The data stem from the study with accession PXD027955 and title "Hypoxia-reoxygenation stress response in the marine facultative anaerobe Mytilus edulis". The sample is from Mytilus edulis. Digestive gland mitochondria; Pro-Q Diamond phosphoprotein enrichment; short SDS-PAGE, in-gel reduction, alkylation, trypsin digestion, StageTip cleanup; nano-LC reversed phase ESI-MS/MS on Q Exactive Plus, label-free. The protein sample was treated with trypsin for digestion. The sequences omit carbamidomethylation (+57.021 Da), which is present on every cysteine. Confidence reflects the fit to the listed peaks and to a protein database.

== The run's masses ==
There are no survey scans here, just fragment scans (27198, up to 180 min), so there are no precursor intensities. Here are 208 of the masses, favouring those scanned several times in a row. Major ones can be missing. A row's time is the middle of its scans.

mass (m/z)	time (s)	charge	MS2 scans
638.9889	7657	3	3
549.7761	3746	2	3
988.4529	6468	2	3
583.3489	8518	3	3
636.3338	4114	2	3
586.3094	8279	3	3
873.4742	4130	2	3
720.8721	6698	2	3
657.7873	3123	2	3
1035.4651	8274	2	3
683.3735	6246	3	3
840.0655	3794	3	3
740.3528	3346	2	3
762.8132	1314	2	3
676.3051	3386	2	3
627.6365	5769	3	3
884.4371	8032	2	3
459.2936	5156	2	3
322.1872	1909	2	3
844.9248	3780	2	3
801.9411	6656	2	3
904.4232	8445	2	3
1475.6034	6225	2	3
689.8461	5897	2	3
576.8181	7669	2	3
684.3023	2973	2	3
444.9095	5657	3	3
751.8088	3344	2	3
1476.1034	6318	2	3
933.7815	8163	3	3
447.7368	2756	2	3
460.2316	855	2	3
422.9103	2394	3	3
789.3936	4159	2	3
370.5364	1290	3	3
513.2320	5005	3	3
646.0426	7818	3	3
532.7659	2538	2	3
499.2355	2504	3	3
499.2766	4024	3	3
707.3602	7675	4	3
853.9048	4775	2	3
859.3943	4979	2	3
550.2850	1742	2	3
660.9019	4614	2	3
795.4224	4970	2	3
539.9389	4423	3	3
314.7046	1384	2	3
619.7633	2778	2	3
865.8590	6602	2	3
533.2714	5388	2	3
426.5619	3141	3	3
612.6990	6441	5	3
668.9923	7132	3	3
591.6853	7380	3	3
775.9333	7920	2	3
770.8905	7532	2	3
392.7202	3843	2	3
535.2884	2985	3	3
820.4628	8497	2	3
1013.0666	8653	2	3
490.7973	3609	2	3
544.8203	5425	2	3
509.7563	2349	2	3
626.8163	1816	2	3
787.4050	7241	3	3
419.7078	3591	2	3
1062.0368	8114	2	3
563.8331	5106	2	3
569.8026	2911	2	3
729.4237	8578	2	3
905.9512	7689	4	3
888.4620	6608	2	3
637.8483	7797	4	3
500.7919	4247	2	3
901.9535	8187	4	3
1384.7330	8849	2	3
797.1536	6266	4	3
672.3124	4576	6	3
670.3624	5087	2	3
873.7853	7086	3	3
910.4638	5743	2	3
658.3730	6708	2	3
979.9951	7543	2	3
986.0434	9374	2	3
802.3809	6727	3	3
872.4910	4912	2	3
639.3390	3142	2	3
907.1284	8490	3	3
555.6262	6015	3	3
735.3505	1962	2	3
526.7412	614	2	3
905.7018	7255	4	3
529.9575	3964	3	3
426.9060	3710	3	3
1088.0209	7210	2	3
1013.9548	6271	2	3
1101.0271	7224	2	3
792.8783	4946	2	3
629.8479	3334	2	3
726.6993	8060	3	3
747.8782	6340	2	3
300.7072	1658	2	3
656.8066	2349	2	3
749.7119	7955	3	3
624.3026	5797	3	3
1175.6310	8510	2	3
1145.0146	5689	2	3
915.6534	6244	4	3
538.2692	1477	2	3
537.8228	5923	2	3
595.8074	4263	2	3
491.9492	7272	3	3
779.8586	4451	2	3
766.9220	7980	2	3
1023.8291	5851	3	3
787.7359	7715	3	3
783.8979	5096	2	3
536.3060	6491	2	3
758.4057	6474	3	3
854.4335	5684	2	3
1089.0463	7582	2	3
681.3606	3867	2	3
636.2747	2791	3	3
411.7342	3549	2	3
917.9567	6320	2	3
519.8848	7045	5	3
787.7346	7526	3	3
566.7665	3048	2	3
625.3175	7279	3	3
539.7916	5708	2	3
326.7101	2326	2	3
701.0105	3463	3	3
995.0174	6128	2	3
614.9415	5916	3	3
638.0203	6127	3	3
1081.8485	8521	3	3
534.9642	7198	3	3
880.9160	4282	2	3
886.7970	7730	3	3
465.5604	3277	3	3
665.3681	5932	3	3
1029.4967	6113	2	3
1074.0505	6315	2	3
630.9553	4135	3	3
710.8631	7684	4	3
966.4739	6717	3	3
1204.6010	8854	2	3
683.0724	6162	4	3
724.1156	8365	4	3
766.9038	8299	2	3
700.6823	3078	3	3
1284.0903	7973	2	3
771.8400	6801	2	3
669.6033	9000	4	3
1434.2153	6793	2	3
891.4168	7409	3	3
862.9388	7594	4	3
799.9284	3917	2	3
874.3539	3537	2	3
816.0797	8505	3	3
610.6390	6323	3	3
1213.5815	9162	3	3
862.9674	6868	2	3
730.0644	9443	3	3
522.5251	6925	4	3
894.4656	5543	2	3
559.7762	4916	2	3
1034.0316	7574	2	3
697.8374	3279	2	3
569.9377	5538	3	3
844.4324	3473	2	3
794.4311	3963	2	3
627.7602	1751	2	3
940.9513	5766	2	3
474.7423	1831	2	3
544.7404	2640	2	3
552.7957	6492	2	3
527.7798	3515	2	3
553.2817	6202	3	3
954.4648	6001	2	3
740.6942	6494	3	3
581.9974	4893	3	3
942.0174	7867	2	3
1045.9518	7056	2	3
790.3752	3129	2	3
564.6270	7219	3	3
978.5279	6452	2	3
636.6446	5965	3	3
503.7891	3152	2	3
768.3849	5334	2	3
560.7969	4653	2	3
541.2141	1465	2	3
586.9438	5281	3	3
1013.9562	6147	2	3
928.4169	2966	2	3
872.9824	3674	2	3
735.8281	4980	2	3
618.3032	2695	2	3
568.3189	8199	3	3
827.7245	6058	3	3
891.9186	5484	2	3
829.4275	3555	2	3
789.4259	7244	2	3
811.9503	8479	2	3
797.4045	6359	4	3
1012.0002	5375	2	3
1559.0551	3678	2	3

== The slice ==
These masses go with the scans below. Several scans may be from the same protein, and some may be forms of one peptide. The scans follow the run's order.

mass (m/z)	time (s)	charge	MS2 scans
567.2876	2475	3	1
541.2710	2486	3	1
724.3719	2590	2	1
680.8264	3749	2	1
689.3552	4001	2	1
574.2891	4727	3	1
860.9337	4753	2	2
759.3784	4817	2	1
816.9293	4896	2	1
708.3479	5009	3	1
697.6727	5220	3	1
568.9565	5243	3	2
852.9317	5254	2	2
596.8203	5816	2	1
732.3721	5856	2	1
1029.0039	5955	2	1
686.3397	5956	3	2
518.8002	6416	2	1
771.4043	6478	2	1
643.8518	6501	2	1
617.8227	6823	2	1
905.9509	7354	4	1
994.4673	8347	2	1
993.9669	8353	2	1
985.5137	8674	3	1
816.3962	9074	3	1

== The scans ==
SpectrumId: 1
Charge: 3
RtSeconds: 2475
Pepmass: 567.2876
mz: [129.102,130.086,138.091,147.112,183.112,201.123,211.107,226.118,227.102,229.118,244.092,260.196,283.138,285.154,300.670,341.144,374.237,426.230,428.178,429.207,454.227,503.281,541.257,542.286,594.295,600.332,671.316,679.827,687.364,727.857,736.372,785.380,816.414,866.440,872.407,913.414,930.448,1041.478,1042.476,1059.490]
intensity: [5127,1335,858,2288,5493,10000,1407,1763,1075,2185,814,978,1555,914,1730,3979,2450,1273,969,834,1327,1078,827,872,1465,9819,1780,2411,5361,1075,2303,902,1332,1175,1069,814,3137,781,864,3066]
Interpretation: EVLGNKENESPENIK (confidence 0.99)
Protein: DnaK (MEDL_37204, A0A8S3T4L3)
Ion assignments:
- 129.102: y1-H2O
- 130.086: y1-NH3
- 147.112: y1
- 201.123: a2
- 211.107: b2-H2O
- 227.102: int PE
- 229.118: b2
- 244.092: int EN
- 260.196: y2
- 285.154: int LGN
- 300.670: y5++
- 341.144: int PEN
- 374.237: y3
- 428.178: int NESP
- 429.207: int GNKE
- 454.227: int PENI
- 503.281: y4
- 594.295: y10++
- 600.332: y5
- 671.316: y12-NH3++
- 679.827: y12++
- 687.364: y6
- 727.857: y13-NH3++
- 736.372: y13++
- 866.440: b8-H2O
- 913.414: y8-NH3
- 930.448: y8
- 1041.478: y9-H2O
- 1042.476: y9-H2O iso1
- 1059.490: y9

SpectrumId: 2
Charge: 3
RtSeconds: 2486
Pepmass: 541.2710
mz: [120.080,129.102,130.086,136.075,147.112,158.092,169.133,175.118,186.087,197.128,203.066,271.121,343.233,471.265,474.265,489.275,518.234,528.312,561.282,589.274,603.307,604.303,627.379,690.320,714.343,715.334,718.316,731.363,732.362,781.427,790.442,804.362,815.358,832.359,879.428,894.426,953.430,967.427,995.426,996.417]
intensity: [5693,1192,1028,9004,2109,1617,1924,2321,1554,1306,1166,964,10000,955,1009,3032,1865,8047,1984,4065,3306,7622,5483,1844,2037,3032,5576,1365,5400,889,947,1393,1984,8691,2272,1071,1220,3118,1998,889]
Interpretation: MRETAENYVGQPVK (confidence 0.99)
Protein: DnaK (MEDL_37204, A0A8S3T4L3)
Ion assignments:
- 129.102: y1-H2O
- 130.086: y1-NH3
- 136.075: imm Y
- 147.112: y1
- 158.092: int GQ-CO
- 169.133: int PV-CO
- 186.087: int GQ
- 197.128: int PV
- 271.121: b2-NH3
- 343.233: y3
- 518.234: b4
- 528.312: y5
- 561.282: a5
- 589.274: b5
- 603.307: y11++
- 627.379: y6
- 690.320: a6
- 718.316: b6
- 790.442: y7
- 804.362: a7
- 832.359: b7
- 967.427: a8
- 995.426: b8

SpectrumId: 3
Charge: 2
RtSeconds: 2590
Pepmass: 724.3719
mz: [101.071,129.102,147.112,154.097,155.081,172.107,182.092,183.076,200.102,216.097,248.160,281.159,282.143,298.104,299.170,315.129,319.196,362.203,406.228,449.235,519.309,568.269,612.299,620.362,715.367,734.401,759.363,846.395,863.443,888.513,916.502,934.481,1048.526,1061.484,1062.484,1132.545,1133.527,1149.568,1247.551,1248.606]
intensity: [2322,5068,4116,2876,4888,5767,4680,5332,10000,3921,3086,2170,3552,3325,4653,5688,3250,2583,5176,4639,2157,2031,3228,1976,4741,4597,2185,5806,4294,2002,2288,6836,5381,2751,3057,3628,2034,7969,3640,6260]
Interpretation: QAVTNAENTLSATK (confidence 0.99)
Protein: DnaK (MEDL_37204, A0A8S3T4L3)
Ion assignments:
- 101.071: a1
- 129.102: y1-H2O
- 147.112: y1
- 172.107: a2
- 182.092: b2-H2O
- 183.076: b2-NH3
- 200.102: b2
- 216.097: int TN
- 248.160: y2
- 281.159: b3-H2O
- 282.143: b3-NH3
- 299.170: b3
- 315.129: int NAE
- 319.196: y3
- 406.228: y4
- 519.309: y5
- 568.269: b6-NH3
- 620.362: y6
- 715.367: precursor-H2O++
- 734.401: y7
- 863.443: y8
- 934.481: y9
- 1048.526: y10
- 1132.545: y11-NH3
- 1149.568: y11

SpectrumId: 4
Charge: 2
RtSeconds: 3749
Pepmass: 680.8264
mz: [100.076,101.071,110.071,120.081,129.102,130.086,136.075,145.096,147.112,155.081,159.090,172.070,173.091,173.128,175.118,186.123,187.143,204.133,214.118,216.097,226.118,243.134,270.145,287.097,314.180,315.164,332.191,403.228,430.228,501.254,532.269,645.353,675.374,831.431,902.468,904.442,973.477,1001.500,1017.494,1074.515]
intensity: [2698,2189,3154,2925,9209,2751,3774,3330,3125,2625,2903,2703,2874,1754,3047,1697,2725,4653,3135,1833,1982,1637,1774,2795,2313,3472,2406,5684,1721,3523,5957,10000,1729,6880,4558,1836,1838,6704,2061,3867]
Interpretation: ATNGDAWLEAQGK (confidence 0.99)
Protein: DnaK (MEDL_37204, A0A8S3T4L3)
Ion assignments:
- 101.071: imm Q
- 129.102: y1-H2O
- 130.086: y1-NH3
- 145.096: a2
- 147.112: y1
- 155.081: b2-H2O
- 159.090: imm W
- 172.070: int NG
- 173.091: b2
- 186.123: y2-H2O
- 204.133: y2
- 216.097: int TN
- 243.134: int LE
- 287.097: int NGD
- 314.180: y3-H2O
- 315.164: y3-NH3
- 332.191: y3
- 403.228: y4
- 532.269: y5
- 645.353: y6
- 831.431: y7
- 902.468: y8
- 1017.494: y9
- 1074.515: y10

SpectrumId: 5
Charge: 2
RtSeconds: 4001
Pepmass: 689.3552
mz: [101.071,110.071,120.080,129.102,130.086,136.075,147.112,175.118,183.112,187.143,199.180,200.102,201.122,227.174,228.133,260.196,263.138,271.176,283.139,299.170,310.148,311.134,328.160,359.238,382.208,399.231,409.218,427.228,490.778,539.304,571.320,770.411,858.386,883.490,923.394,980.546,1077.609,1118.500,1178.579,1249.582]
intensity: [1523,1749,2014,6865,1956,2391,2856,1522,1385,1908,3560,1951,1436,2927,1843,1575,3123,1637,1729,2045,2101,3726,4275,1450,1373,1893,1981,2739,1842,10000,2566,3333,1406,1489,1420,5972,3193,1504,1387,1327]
Interpretation: KAAEDLNFNDLK (confidence 0.90)
Protein: Protein SSUH2 homolog (MEDL_4094, A0A8S3Q1J0)
Ion assignments:
- 120.080: imm F
- 129.102: y1-H2O
- 130.086: y1-NH3
- 147.112: y1
- 183.112: b2-NH3
- 260.196: y2
- 271.176: b3
- 382.208: b4-H2O
- 1118.500: b10
- 1178.579: y10
- 1249.582: y11

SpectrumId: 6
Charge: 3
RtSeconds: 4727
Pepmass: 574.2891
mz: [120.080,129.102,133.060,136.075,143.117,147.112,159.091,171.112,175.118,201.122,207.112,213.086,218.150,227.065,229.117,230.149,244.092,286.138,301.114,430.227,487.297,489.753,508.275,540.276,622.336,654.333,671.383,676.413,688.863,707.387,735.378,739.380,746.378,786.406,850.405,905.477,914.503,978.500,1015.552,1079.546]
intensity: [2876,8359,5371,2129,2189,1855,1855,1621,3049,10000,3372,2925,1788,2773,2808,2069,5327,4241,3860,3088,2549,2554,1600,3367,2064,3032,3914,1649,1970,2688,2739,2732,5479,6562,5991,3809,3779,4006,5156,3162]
Interpretation: DQGIDITKDTM[Oxidation]ALQR (confidence 0.99)
Protein: DnaK (MEDL_37204, A0A8S3T4L3)
Ion assignments:
- 175.118: y1
- 227.065: b2-NH3
- 244.092: b2
- 286.138: int GID
- 301.114: b3
- 487.297: y4
- 489.753: y8++
- 508.275: y9-CH4SO++
- 540.276: y9++
- 622.336: y11-CH4SO++
- 654.333: y11++
- 671.383: y6-CH4SO
- 707.387: y13-CH4SO++
- 735.378: y6
- 739.380: y13++
- 786.406: y7-CH4SO
- 850.405: y7
- 914.503: y8-CH4SO
- 978.500: y8
- 1015.552: y9-CH4SO
- 1079.546: y9

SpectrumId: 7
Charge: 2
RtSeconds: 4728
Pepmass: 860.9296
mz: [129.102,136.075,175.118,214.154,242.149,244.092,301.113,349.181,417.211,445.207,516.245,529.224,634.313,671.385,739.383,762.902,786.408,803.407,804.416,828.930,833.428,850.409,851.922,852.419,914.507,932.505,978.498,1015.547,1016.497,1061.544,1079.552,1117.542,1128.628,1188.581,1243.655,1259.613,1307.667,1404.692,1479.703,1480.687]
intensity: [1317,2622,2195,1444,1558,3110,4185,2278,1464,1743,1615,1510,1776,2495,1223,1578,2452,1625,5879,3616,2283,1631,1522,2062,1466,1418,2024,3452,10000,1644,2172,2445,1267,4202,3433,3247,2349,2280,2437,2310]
Same neutral mass as scan 6, at another charge and at about the same time. The peaks in common include scan 6's b2, b3, y1, y7, y8, y9 and y13++.
Interpretation: DQGIDITKDTM[Oxidation]ALQR (confidence 0.99)
Protein: DnaK (MEDL_37204, A0A8S3T4L3)
Ion assignments:
- 175.118: y1
- 244.092: b2
- 301.113: b3
- 529.224: b5
- 671.385: y6-CH4SO
- 739.383: y13++
- 786.408: y7-CH4SO
- 803.407: y14++
- 828.930: precursor-CH4SO++
- 850.409: y7
- 851.922: precursor-H2O++
- 852.419: precursor-NH3++
- 914.507: y8-CH4SO
- 978.498: y8
- 1015.547: y9-CH4SO
- 1061.544: y9-H2O
- 1079.552: y9
- 1128.628: y10-CH4SO
- 1243.655: y11-CH4SO
- 1307.667: y11

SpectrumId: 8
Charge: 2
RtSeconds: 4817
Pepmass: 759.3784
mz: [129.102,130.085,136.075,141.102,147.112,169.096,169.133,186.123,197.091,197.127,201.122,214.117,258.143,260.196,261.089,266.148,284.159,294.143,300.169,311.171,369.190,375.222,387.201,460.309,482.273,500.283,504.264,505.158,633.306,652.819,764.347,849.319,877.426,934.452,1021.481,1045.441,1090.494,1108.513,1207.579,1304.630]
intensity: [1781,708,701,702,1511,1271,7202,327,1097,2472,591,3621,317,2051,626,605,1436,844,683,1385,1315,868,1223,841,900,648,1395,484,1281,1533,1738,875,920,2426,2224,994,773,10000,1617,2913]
Interpretation: VNPVSSGLMEEDLK (confidence 0.99)
Protein: Citramalyl-CoA lyase, mitochondrial (MEDL_57689, A0A8S3US95)
Ion assignments:
- 129.102: y1-H2O
- 130.085: y1-NH3
- 147.112: y1
- 169.133: int PV-CO
- 186.123: a2
- 197.091: b2-NH3
- 197.127: int PV
- 214.117: b2
- 258.143: int SGL
- 260.196: y2
- 261.089: int ME
- 266.148: int PVS-H2O
- 284.159: int PVS
- 294.143: b3-NH3
- 311.171: b3
- 375.222: y3
- 504.264: y4
- 505.158: int MEED
- 633.306: y5
- 652.819: y12++
- 764.347: y6
- 877.426: y7
- 934.452: y8
- 1021.481: y9
- 1090.494: y10-H2O
- 1108.513: y10
- 1207.579: y11
- 1304.630: y12

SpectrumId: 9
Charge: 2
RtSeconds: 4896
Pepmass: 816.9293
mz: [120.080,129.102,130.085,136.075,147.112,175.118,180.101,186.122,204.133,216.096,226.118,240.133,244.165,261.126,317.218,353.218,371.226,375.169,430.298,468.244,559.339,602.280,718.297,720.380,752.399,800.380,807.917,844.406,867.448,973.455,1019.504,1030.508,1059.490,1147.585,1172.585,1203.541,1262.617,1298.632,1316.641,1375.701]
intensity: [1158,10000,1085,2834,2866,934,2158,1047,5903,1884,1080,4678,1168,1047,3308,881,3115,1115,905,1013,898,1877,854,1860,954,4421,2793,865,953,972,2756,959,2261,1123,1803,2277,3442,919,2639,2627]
Interpretation: EKLDKDDMVELLGK (confidence 0.99)
Protein: AFG3 (MEDL_41289, A0A8S3TCP5)
Ion assignments:
- 129.102: y1-H2O
- 130.085: y1-NH3
- 147.112: y1
- 186.122: y2-H2O
- 204.133: y2
- 240.133: b2-H2O
- 317.218: y3
- 353.218: b3-H2O
- 371.226: b3
- 430.298: y4
- 468.244: b4-H2O
- 559.339: y5
- 602.280: b10++
- 752.399: y13++
- 807.917: precursor-H2O++
- 844.406: b7
- 1019.504: y9
- 1147.585: y10
- 1203.541: b10
- 1262.617: y11
- 1298.632: b11-H2O
- 1316.641: b11
- 1375.701: y12

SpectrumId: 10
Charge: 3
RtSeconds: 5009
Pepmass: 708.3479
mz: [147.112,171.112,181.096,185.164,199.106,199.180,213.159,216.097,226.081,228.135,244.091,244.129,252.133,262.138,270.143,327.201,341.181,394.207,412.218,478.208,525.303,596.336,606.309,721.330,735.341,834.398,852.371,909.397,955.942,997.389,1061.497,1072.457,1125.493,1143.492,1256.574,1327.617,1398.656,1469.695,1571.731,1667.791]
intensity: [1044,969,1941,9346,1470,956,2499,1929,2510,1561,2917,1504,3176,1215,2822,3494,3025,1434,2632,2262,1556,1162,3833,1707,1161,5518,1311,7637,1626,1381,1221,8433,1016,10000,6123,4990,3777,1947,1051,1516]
Interpretation: VINEPTAAALAYGMDKSEDK (confidence 0.99)
Protein: DnaK (MEDL_37204, A0A8S3T4L3)
Ion assignments:
- 147.112: y1
- 171.112: int PT-CO
- 181.096: int PT-H2O
- 185.164: a2
- 199.106: int PT
- 213.159: b2
- 216.097: int NE-CO
- 226.081: int NE-H2O
- 228.135: int IN
- 244.091: int NE
- 244.129: y2-H2O
- 252.133: int PTA-H2O
- 262.138: y2
- 270.143: int PTA
- 327.201: b3
- 341.181: int PTAA
- 412.218: int PTAAA
- 478.208: y4
- 525.303: int PTAAAL
- 606.309: y5
- 721.330: y6
- 735.341: y14++
- 834.398: y16++
- 852.371: y7
- 909.397: y8
- 955.942: y18++
- 1072.457: y9
- 1125.493: y10-H2O
- 1143.492: y10
- 1256.574: y11
- 1327.617: y12
- 1398.656: y13
- 1469.695: y14
- 1667.791: y16

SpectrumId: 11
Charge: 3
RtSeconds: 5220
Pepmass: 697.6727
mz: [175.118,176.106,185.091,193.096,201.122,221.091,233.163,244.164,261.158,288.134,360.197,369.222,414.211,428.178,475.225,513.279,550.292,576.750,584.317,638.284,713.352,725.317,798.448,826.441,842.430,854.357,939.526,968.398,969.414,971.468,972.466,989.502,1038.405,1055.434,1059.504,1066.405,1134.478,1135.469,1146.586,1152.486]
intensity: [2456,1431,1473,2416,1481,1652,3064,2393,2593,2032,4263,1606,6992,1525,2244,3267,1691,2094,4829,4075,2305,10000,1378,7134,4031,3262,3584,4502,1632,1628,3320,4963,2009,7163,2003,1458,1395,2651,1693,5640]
Interpretation: LYHVALELPSNESYDNAR (confidence 0.99)
Protein: Exocyst complex component 5 (MEDL_61984, A0A8S3V1N5)
Ion assignments:
- 175.118: y1
- 185.091: int PS
- 360.197: y3
- 414.211: b3
- 428.178: int PSNE
- 475.225: y4
- 513.279: b4
- 576.750: y10++
- 584.317: b5
- 638.284: y5
- 725.317: y6
- 798.448: a7
- 826.441: b7
- 854.357: y7
- 939.526: b8
- 968.398: y8
- 1038.405: y9-NH3
- 1055.434: y9
- 1134.478: y10-H2O
- 1135.469: y10-NH3
- 1152.486: y10

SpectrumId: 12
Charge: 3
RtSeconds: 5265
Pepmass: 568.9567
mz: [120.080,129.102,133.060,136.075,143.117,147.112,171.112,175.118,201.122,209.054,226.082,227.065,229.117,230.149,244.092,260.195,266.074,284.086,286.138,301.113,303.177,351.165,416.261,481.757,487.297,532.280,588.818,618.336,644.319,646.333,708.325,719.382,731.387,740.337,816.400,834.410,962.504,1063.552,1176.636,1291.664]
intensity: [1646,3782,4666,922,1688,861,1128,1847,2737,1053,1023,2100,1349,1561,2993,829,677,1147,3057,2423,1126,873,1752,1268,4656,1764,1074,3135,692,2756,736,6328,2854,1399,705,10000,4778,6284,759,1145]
Relative to scan 7, the neutral mass is about 16.00 Da lighter. Shared peaks include scan 7's b2, b3 and y1. Shifted by that mass, divided by the ion's charge: scan 7's y7 to 834.410, y8 to 962.504, y9 to 1063.552, y11 to 1291.664, y13++ to 731.387.
Interpretation: DQGIDITKDTMALQR (confidence 0.99)
Protein: DnaK (MEDL_37204, A0A8S3T4L3)
Ion assignments:
- 143.117: int GI-CO
- 171.112: int GI
- 175.118: y1
- 201.122: int ID-CO
- 226.082: b2-H2O
- 227.065: b2-NH3
- 229.117: int ID
- 230.149: int TK
- 244.092: b2
- 284.086: b3-NH3
- 286.138: int GID
- 301.113: b3
- 303.177: y2
- 416.261: y3
- 481.757: y8++
- 487.297: y4
- 532.280: y9++
- 588.818: y10++
- 618.336: y5
- 646.333: y11++
- 719.382: y6
- 731.387: y13++
- 816.400: y7-H2O
- 834.410: y7
- 962.504: y8
- 1063.552: y9
- 1176.636: y10
- 1291.664: y11

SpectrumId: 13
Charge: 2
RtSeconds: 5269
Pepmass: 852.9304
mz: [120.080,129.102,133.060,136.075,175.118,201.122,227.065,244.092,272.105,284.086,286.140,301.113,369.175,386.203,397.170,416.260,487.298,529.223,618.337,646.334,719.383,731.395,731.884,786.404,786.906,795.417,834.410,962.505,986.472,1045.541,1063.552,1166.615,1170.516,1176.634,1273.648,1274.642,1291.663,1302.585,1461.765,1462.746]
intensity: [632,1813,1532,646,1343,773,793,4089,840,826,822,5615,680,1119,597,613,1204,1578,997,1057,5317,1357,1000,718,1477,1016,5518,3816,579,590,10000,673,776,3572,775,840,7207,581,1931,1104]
Same neutral mass as scan 12, in a different charge state and at about the same time. Recurring here: scan 12's y5, y6, y7, y8, y9, y10, y11 and y11++.
Interpretation: DQGIDITKDTMALQR (confidence 0.99)
Protein: DnaK (MEDL_37204, A0A8S3T4L3)
Ion assignments:
- 175.118: y1
- 227.065: b2-NH3
- 244.092: b2
- 284.086: b3-NH3
- 286.140: int GID
- 301.113: b3
- 397.170: b4-NH3
- 416.260: y3
- 487.298: y4
- 529.223: b5
- 618.337: y5
- 646.334: y11++
- 719.383: y6
- 786.404: y14-H2O++
- 786.906: y14-NH3++
- 795.417: y14++
- 834.410: y7
- 962.505: y8
- 986.472: b9
- 1045.541: y9-H2O
- 1063.552: y9
- 1176.634: y10
- 1273.648: y11-H2O
- 1274.642: y11-NH3
- 1291.663: y11
- 1461.765: y13

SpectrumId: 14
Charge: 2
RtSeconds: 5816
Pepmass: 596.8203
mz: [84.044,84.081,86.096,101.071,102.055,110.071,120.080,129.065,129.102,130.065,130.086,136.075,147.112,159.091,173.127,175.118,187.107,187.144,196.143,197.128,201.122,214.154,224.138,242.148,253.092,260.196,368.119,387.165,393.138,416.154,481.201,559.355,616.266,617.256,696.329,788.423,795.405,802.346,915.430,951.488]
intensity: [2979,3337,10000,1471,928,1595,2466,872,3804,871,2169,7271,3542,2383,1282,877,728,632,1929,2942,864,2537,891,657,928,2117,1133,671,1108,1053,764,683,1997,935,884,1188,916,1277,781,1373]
Interpretation: QLYNDWIIK (confidence 0.99)
Protein: POR (MEDL_17426, A0A8S3RCN0)
Ion assignments:
- 84.044: imm Q-NH3
- 84.081: imm K-NH3
- 86.096: imm L/I
- 101.071: a1
- 129.102: y1-H2O
- 130.086: y1-NH3
- 136.075: imm Y
- 147.112: y1
- 159.091: imm W
- 214.154: a2
- 224.138: b2-H2O
- 242.148: b2
- 260.196: y2
- 393.138: int YND
- 416.154: int NDW
- 559.355: y4
- 616.266: b5-H2O
- 617.256: b5-NH3
- 788.423: y6
- 802.346: b6-H2O
- 915.430: b7-H2O
- 951.488: y7

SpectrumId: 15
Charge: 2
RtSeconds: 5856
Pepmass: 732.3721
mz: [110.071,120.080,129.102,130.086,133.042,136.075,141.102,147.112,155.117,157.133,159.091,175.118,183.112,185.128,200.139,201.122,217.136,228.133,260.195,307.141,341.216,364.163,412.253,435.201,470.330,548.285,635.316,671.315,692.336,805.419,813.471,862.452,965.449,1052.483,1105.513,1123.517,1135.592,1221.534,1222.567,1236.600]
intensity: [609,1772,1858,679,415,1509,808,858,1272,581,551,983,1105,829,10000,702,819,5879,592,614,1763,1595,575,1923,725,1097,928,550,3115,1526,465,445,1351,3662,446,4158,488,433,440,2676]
Interpretation: NIIASCLGSLAGCK (confidence 0.99)
Protein: Citramalyl-CoA lyase, mitochondrial (MEDL_57689, A0A8S3US95)
Ion assignments:
- 129.102: y1-H2O
- 130.086: y1-NH3
- 133.042: imm C(cam)
- 147.112: y1
- 157.133: int IA-CO
- 183.112: int SL-H2O
- 185.128: int IA
- 200.139: a2
- 201.122: int SL
- 228.133: b2
- 307.141: y2
- 341.216: b3
- 364.163: y3
- 412.253: b4
- 435.201: y4
- 548.285: y5
- 635.316: y6
- 692.336: y7
- 805.419: y8
- 965.449: y9
- 1052.483: y10
- 1105.513: y11-H2O
- 1123.517: y11
- 1236.600: y12

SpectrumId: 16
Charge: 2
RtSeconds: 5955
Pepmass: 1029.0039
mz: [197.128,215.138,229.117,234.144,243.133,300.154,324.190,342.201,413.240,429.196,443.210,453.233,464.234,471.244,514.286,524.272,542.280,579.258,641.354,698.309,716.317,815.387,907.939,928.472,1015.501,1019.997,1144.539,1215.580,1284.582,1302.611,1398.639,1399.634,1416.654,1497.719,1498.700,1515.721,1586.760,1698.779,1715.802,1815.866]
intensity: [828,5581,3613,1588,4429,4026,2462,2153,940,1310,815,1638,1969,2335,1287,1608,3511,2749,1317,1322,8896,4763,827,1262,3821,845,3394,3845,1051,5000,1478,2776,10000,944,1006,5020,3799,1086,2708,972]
Interpretation: EIVEAVNSAESIVHDTESK (confidence 0.99)
Protein: DnaK (MEDL_37204, A0A8S3T4L3)
Ion assignments:
- 215.138: a2
- 229.117: int VE
- 234.144: y2
- 243.133: b2
- 300.154: int VEA
- 324.190: b3-H2O
- 342.201: b3
- 413.240: int IVEA
- 453.233: b4-H2O
- 464.234: y4
- 471.244: b4
- 514.286: a5
- 524.272: b5-H2O
- 542.280: b5
- 579.258: y5
- 641.354: b6
- 698.309: y6-H2O
- 716.317: y6
- 815.387: y7
- 907.939: y17++
- 928.472: y8
- 1015.501: y9
- 1019.997: precursor-H2O++
- 1144.539: y10
- 1215.580: y11
- 1302.611: y12
- 1398.639: y13-H2O
- 1399.634: y13-NH3
- 1416.654: y13
- 1497.719: y14-H2O
- 1498.700: y14-NH3
- 1515.721: y14
- 1586.760: y15
- 1698.779: y16-NH3
- 1715.802: y16

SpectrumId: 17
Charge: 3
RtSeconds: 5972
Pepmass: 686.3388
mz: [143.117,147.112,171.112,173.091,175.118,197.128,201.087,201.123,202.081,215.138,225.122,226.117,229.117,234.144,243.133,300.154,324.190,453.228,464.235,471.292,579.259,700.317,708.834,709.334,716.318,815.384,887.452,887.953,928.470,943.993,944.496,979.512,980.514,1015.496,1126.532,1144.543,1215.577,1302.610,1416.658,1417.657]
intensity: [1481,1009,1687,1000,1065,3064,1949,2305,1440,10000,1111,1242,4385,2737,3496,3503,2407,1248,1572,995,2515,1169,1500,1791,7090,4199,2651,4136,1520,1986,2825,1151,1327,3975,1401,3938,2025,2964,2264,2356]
Same neutral mass as scan 16, in a different charge state and at about the same time. The peaks in common include that scan's y6, y7, y8, y9, y10, y11, y12 and y13.
Interpretation: EIVEAVNSAESIVHDTESK (confidence 0.99)
Protein: DnaK (MEDL_37204, A0A8S3T4L3)
Ion assignments:
- 143.117: int AV-CO
- 147.112: y1
- 171.112: int AV
- 173.091: y3-H2O++
- 201.087: int EA
- 201.123: int SI
- 202.081: int NS
- 215.138: a2
- 225.122: b2-H2O
- 229.117: int VE
- 234.144: y2
- 243.133: b2
- 300.154: int VEA
- 324.190: b3-H2O
- 453.228: b4-H2O
- 464.235: y4
- 579.259: y5
- 700.317: y13-NH3++
- 708.834: y13++
- 709.334: y13++ iso1
- 716.318: y6
- 815.384: y7
- 928.470: y8
- 1015.496: y9
- 1126.532: y10-H2O
- 1144.543: y10
- 1215.577: y11
- 1302.610: y12
- 1416.658: y13
- 1417.657: y13 iso1

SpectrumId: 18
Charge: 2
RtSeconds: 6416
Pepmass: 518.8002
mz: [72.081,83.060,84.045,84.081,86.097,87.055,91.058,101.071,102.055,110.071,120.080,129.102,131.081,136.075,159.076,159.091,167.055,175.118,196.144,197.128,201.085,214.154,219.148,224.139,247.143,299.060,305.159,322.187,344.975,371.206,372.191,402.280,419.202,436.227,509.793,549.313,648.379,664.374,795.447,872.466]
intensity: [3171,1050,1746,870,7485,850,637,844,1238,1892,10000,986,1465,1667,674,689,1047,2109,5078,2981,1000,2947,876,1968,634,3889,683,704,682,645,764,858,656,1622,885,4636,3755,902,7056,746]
Interpretation: QLFVLNFR (confidence 0.99)
Protein: UPF0183 protein C16orf70 homolog,UPF0183 protein CG7083,UPF0183 protein C16orf70 (MEDL_50813, A0A8S3TWT3)
Ion assignments:
- 72.081: imm V
- 84.045: imm Q-NH3
- 86.097: imm L/I
- 87.055: imm N
- 101.071: a1
- 120.080: imm F
- 175.118: y1
- 214.154: a2
- 219.148: int FV-CO
- 224.139: b2-H2O
- 247.143: int FV
- 305.159: y2-NH3
- 322.187: y2
- 371.206: b3-H2O
- 372.191: b3-NH3
- 419.202: y3-NH3
- 436.227: y3
- 509.793: precursor-H2O++
- 549.313: y4
- 648.379: y5
- 795.447: y6

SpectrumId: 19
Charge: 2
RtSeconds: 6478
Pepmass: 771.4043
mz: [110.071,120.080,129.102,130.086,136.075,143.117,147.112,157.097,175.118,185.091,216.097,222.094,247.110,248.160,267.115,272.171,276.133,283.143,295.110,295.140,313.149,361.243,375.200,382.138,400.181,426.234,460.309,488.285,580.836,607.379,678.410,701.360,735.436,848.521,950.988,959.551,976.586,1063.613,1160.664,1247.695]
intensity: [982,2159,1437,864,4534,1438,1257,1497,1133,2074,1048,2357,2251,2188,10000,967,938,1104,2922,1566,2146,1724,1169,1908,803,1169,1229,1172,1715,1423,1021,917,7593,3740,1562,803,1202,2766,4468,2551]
Interpretation: MYSPSQIGAFVLTK (confidence 0.99)
Protein: DnaK (MEDL_37204, A0A8S3T4L3)
Ion assignments:
- 120.080: imm F
- 129.102: y1-H2O
- 130.086: y1-NH3
- 136.075: imm Y
- 147.112: y1
- 157.097: int SP-CO
- 185.091: int SP
- 216.097: int SQ
- 248.160: y2
- 267.115: a2
- 276.133: int GAF
- 295.110: b2
- 295.140: int PSQ-H2O
- 313.149: int PSQ
- 361.243: y3
- 375.200: int GAFV
- 382.138: b3
- 400.181: int SPSQ
- 426.234: int PSQI
- 460.309: y4
- 580.836: y11++
- 607.379: y5
- 678.410: y6
- 735.436: y7
- 848.521: y8
- 959.551: y9-NH3
- 976.586: y9
- 1063.613: y10
- 1160.664: y11
- 1247.695: y12

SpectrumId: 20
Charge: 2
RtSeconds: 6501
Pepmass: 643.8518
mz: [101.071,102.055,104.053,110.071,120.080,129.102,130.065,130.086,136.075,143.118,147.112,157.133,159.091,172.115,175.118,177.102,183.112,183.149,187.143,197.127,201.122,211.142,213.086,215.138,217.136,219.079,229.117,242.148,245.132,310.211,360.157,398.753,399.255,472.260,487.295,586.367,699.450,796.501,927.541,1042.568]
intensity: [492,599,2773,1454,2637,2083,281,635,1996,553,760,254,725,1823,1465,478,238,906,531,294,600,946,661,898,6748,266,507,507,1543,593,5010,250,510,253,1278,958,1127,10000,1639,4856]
Interpretation: MIDMPLVLQAR (confidence 0.99)
Protein: Citramalyl-CoA lyase, mitochondrial (MEDL_57689, A0A8S3US95)
Ion assignments:
- 101.071: imm Q
- 104.053: imm M
- 175.118: y1
- 183.149: int PL-CO
- 201.122: int ID-CO
- 211.142: int PL
- 217.136: a2
- 229.117: int ID
- 242.148: int LQ
- 245.132: b2
- 310.211: int PLV
- 360.157: b3
- 398.753: y7++
- 487.295: y4
- 586.367: y5
- 699.450: y6
- 796.501: y7
- 927.541: y8
- 1042.568: y9

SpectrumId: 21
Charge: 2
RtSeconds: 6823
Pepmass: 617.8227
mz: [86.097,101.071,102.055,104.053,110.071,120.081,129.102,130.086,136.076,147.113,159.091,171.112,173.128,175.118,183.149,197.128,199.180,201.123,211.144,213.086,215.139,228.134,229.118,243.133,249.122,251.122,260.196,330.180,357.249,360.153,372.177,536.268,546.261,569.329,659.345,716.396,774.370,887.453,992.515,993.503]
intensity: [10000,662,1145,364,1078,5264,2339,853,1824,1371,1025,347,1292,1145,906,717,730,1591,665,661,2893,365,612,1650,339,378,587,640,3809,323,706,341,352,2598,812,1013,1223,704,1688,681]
Interpretation: LEEFFPDPLK (confidence 0.99)
Protein: CYP46A1 (MEDL_4952, A0A8S3Q2Y9)
Ion assignments:
- 86.097: imm L/I
- 102.055: imm E
- 120.081: imm F
- 129.102: y1-H2O
- 130.086: y1-NH3
- 147.113: y1
- 183.149: int PL-CO
- 211.144: int PL
- 213.086: int PD
- 215.139: a2
- 243.133: b2
- 260.196: y2
- 357.249: y3
- 360.153: int FPD
- 372.177: b3
- 569.329: y5
- 716.396: y6
- 992.515: y8

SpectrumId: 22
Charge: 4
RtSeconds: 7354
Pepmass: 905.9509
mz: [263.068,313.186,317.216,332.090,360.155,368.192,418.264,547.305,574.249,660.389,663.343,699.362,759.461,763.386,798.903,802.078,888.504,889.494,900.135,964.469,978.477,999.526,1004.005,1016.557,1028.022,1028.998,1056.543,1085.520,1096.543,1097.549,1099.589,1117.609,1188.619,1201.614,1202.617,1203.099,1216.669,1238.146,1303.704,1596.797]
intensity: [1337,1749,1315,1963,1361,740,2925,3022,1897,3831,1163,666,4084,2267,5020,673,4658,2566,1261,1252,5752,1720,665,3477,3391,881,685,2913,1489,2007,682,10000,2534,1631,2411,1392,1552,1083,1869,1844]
Interpretation: no peptide assigned
Several fragments fit a peptide of similar m/z: GPVNTDKYLSIHAEAPDFVDM[Oxidation]SVTQEVLETGIK, 4+, precursor 905.70. Ions: y3 317.216, b4 368.192, y4 418.264, y5 547.305, y6 660.389, y7 759.461, y8 888.504, y9 1016.557, y10 1117.609, b11 1188.619, y12 1303.704, b15 1596.797

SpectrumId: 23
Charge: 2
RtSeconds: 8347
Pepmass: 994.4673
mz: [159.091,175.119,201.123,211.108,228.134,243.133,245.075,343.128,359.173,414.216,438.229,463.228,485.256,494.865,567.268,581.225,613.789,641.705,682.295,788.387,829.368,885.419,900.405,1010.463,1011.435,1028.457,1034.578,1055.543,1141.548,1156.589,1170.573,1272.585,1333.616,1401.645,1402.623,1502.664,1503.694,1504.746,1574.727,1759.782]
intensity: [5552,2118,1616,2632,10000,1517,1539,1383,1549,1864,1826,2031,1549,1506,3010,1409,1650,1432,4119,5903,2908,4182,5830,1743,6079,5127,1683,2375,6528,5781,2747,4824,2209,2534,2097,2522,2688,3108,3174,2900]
Interpretation: VQWATEMIQAFDEYQK at M+1 (confidence 0.99)
Protein: Citramalyl-CoA lyase, mitochondrial (MEDL_57689, A0A8S3US95)
Ion assignments:
- 159.091: imm W
- 211.108: b2-NH3
- 228.134: b2
- 245.075: int DE
- 414.216: b3
- 438.229: y3
- 485.256: b4
- 567.268: y4
- 682.295: y5
- 829.368: y6
- 900.405: y7
- 1010.463: y8-H2O
- 1011.435: y8-NH3
- 1028.457: y8
- 1141.548: y9
- 1272.585: y10
- 1401.645: y11
- 1402.623: b12-H2O
- 1502.664: y12
- 1759.782: y14

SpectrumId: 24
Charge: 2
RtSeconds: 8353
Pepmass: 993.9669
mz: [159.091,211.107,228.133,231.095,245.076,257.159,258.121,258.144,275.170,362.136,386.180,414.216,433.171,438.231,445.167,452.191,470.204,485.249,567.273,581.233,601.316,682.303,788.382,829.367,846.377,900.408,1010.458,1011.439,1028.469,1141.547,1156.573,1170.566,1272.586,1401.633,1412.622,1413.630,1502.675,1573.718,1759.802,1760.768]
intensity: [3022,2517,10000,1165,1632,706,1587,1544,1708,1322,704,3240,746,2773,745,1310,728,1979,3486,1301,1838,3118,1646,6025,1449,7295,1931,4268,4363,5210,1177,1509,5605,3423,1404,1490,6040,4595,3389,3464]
Interpretation: VQWATEMIQAFDEYQK (confidence 0.99)
Protein: Citramalyl-CoA lyase, mitochondrial (MEDL_57689, A0A8S3US95)
Ion assignments:
- 159.091: imm W
- 211.107: b2-NH3
- 228.133: b2
- 231.095: int TE
- 245.076: int DE
- 257.159: y2-H2O
- 258.121: int WA
- 258.144: y2-NH3
- 275.170: y2
- 362.136: int TEM
- 386.180: int QWA
- 414.216: b3
- 433.171: int ATEM
- 438.231: y3
- 485.249: b4
- 567.273: y4
- 682.303: y5
- 829.367: y6
- 846.377: b7
- 900.408: y7
- 1010.458: y8-H2O
- 1011.439: y8-NH3
- 1028.469: y8
- 1141.547: y9
- 1272.586: y10
- 1401.633: y11
- 1502.675: y12
- 1573.718: y13
- 1759.802: y14

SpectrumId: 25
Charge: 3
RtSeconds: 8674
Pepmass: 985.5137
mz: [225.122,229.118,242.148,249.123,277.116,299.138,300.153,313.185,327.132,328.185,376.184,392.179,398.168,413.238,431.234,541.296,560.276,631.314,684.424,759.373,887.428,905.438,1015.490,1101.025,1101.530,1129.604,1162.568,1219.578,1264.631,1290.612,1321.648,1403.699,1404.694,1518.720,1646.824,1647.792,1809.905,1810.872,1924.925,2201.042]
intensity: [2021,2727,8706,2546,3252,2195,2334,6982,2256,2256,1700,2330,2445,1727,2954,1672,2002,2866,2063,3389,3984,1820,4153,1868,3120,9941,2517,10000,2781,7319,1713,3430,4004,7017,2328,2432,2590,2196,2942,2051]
Interpretation: LQAIDLVYIDYKDLAGFQQQAEQGAR at M+1 (confidence 0.99)
Protein: Citramalyl-CoA lyase, mitochondrial (MEDL_57689, A0A8S3US95)
Ion assignments:
- 225.122: b2-NH3
- 229.118: int ID
- 242.148: b2
- 300.153: int AID
- 313.185: b3
- 328.185: int DLV
- 392.179: int YID
- 413.238: int AIDL
- 431.234: y4
- 541.296: b5
- 560.276: y5
- 631.314: y6
- 759.373: y7
- 887.428: y8
- 905.438: y16++
- 1015.490: y9
- 1101.025: y19++
- 1101.530: y19++ iso1
- 1162.568: y10
- 1219.578: y11
- 1264.631: y22++
- 1290.612: y12
- 1403.699: y13
- 1404.694: y13 iso1
- 1518.720: y14
- 1646.824: y15
- 1809.905: y16
- 1924.925: y17
- 2201.042: y19

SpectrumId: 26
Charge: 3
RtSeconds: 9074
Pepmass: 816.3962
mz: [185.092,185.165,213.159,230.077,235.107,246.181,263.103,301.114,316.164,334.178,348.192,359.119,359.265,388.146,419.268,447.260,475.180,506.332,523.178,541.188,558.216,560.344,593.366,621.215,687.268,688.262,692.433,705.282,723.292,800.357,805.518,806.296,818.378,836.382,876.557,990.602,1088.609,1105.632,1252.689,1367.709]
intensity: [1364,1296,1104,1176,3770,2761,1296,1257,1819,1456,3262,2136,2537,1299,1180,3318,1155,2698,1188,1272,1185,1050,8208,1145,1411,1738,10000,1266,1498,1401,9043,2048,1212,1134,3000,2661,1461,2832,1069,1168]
Interpretation: STNGDTFLGGEDFDNALVSFLVK at M+1 (confidence 0.99)
Protein: DnaK (MEDL_37204, A0A8S3T4L3)
Ion assignments:
- 185.165: int LV-CO
- 213.159: int LV
- 230.077: int DN
- 235.107: int SF
- 246.181: y2
- 263.103: int DF
- 301.114: int DNA
- 316.164: int VSF-H2O
- 334.178: int VSF
- 348.192: int SFL
- 359.119: int GGED
- 359.265: y3
- 388.146: int TNGD
- 447.260: int LVSF
- 475.180: b5
- 506.332: y4
- 558.216: b6-H2O
- 593.366: y5
- 692.433: y6
- 705.282: b7-H2O
- 723.292: b7
- 805.518: y7
- 818.378: b8-H2O
- 836.382: b8
- 876.557: y8
- 990.602: y9
- 1088.609: y10-NH3
- 1105.632: y10
- 1252.689: y11
- 1367.709: y12

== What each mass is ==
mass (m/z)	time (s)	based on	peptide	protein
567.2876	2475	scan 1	EVLGNKENESPENIK	DnaK (A0A8S3T4L3)
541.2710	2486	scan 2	MRETAENYVGQPVK	DnaK (A0A8S3T4L3)
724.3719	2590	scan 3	QAVTNAENTLSATK	DnaK (A0A8S3T4L3)
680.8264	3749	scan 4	ATNGDAWLEAQGK	DnaK (A0A8S3T4L3)
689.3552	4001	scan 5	KAAEDLNFNDLK	Protein SSUH2 homolog (A0A8S3Q1J0)
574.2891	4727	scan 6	DQGIDITKDTM[Oxidation]ALQR	DnaK (A0A8S3T4L3)
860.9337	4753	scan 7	DQGIDITKDTM[Oxidation]ALQR	DnaK (A0A8S3T4L3)
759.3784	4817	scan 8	VNPVSSGLMEEDLK	Citramalyl-CoA lyase, mitochondrial (A0A8S3US95)
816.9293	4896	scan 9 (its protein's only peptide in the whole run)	EKLDKDDMVELLGK	AFG3 (A0A8S3TCP5) (rests on one peptide)
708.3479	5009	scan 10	VINEPTAAALAYGMDKSEDK	DnaK (A0A8S3T4L3)
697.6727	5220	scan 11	LYHVALELPSNESYDNAR	Exocyst complex component 5 (A0A8S3V1N5)
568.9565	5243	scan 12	DQGIDITKDTMALQR	DnaK (A0A8S3T4L3)
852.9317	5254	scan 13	DQGIDITKDTMALQR	DnaK (A0A8S3T4L3)
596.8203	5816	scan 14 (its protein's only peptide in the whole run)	QLYNDWIIK	POR (A0A8S3RCN0) (rests on one peptide)
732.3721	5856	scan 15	NIIASCLGSLAGCK	Citramalyl-CoA lyase, mitochondrial (A0A8S3US95)
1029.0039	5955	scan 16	EIVEAVNSAESIVHDTESK	DnaK (A0A8S3T4L3)
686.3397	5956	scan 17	EIVEAVNSAESIVHDTESK	DnaK (A0A8S3T4L3)
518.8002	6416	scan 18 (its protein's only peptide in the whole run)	QLFVLNFR	UPF0183 protein C16orf70 homolog,UPF0183 protein CG7083,UPF0183 protein C16orf70 (A0A8S3TWT3) (rests on one peptide)
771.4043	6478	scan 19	MYSPSQIGAFVLTK	DnaK (A0A8S3T4L3)
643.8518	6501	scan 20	MIDMPLVLQAR	Citramalyl-CoA lyase, mitochondrial (A0A8S3US95)
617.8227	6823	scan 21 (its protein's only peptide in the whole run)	LEEFFPDPLK	CYP46A1 (A0A8S3Q2Y9) (rests on one peptide)
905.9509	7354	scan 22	unknown	-
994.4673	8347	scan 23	VQWATEMIQAFDEYQK at M+1	Citramalyl-CoA lyase, mitochondrial (A0A8S3US95)
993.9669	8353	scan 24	VQWATEMIQAFDEYQK	Citramalyl-CoA lyase, mitochondrial (A0A8S3US95)
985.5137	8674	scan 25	LQAIDLVYIDYKDLAGFQQQAEQGAR at M+1	Citramalyl-CoA lyase, mitochondrial (A0A8S3US95)
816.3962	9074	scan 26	STNGDTFLGGEDFDNALVSFLVK at M+1	DnaK (A0A8S3T4L3)

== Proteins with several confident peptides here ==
- Scans 1, 2, 3, 4, 6, 7, 10, 12, 13, 16, 17, 19 and 26: 9 peptides of DnaK (MEDL_37204, A0A8S3T4L3). These scans cover residues 106-119, 145-185, 217-236, 264-286, 291-305, 577-595 and 620-634 of its 697 residues.
- Scans 8, 15, 20, 23, 24 and 25: 5 peptides of Citramalyl-CoA lyase, mitochondrial (MEDL_57689, A0A8S3US95). These scans cover residues 185-198, 205-218, 336-361, 389-404 and 416-426 of its 438 residues.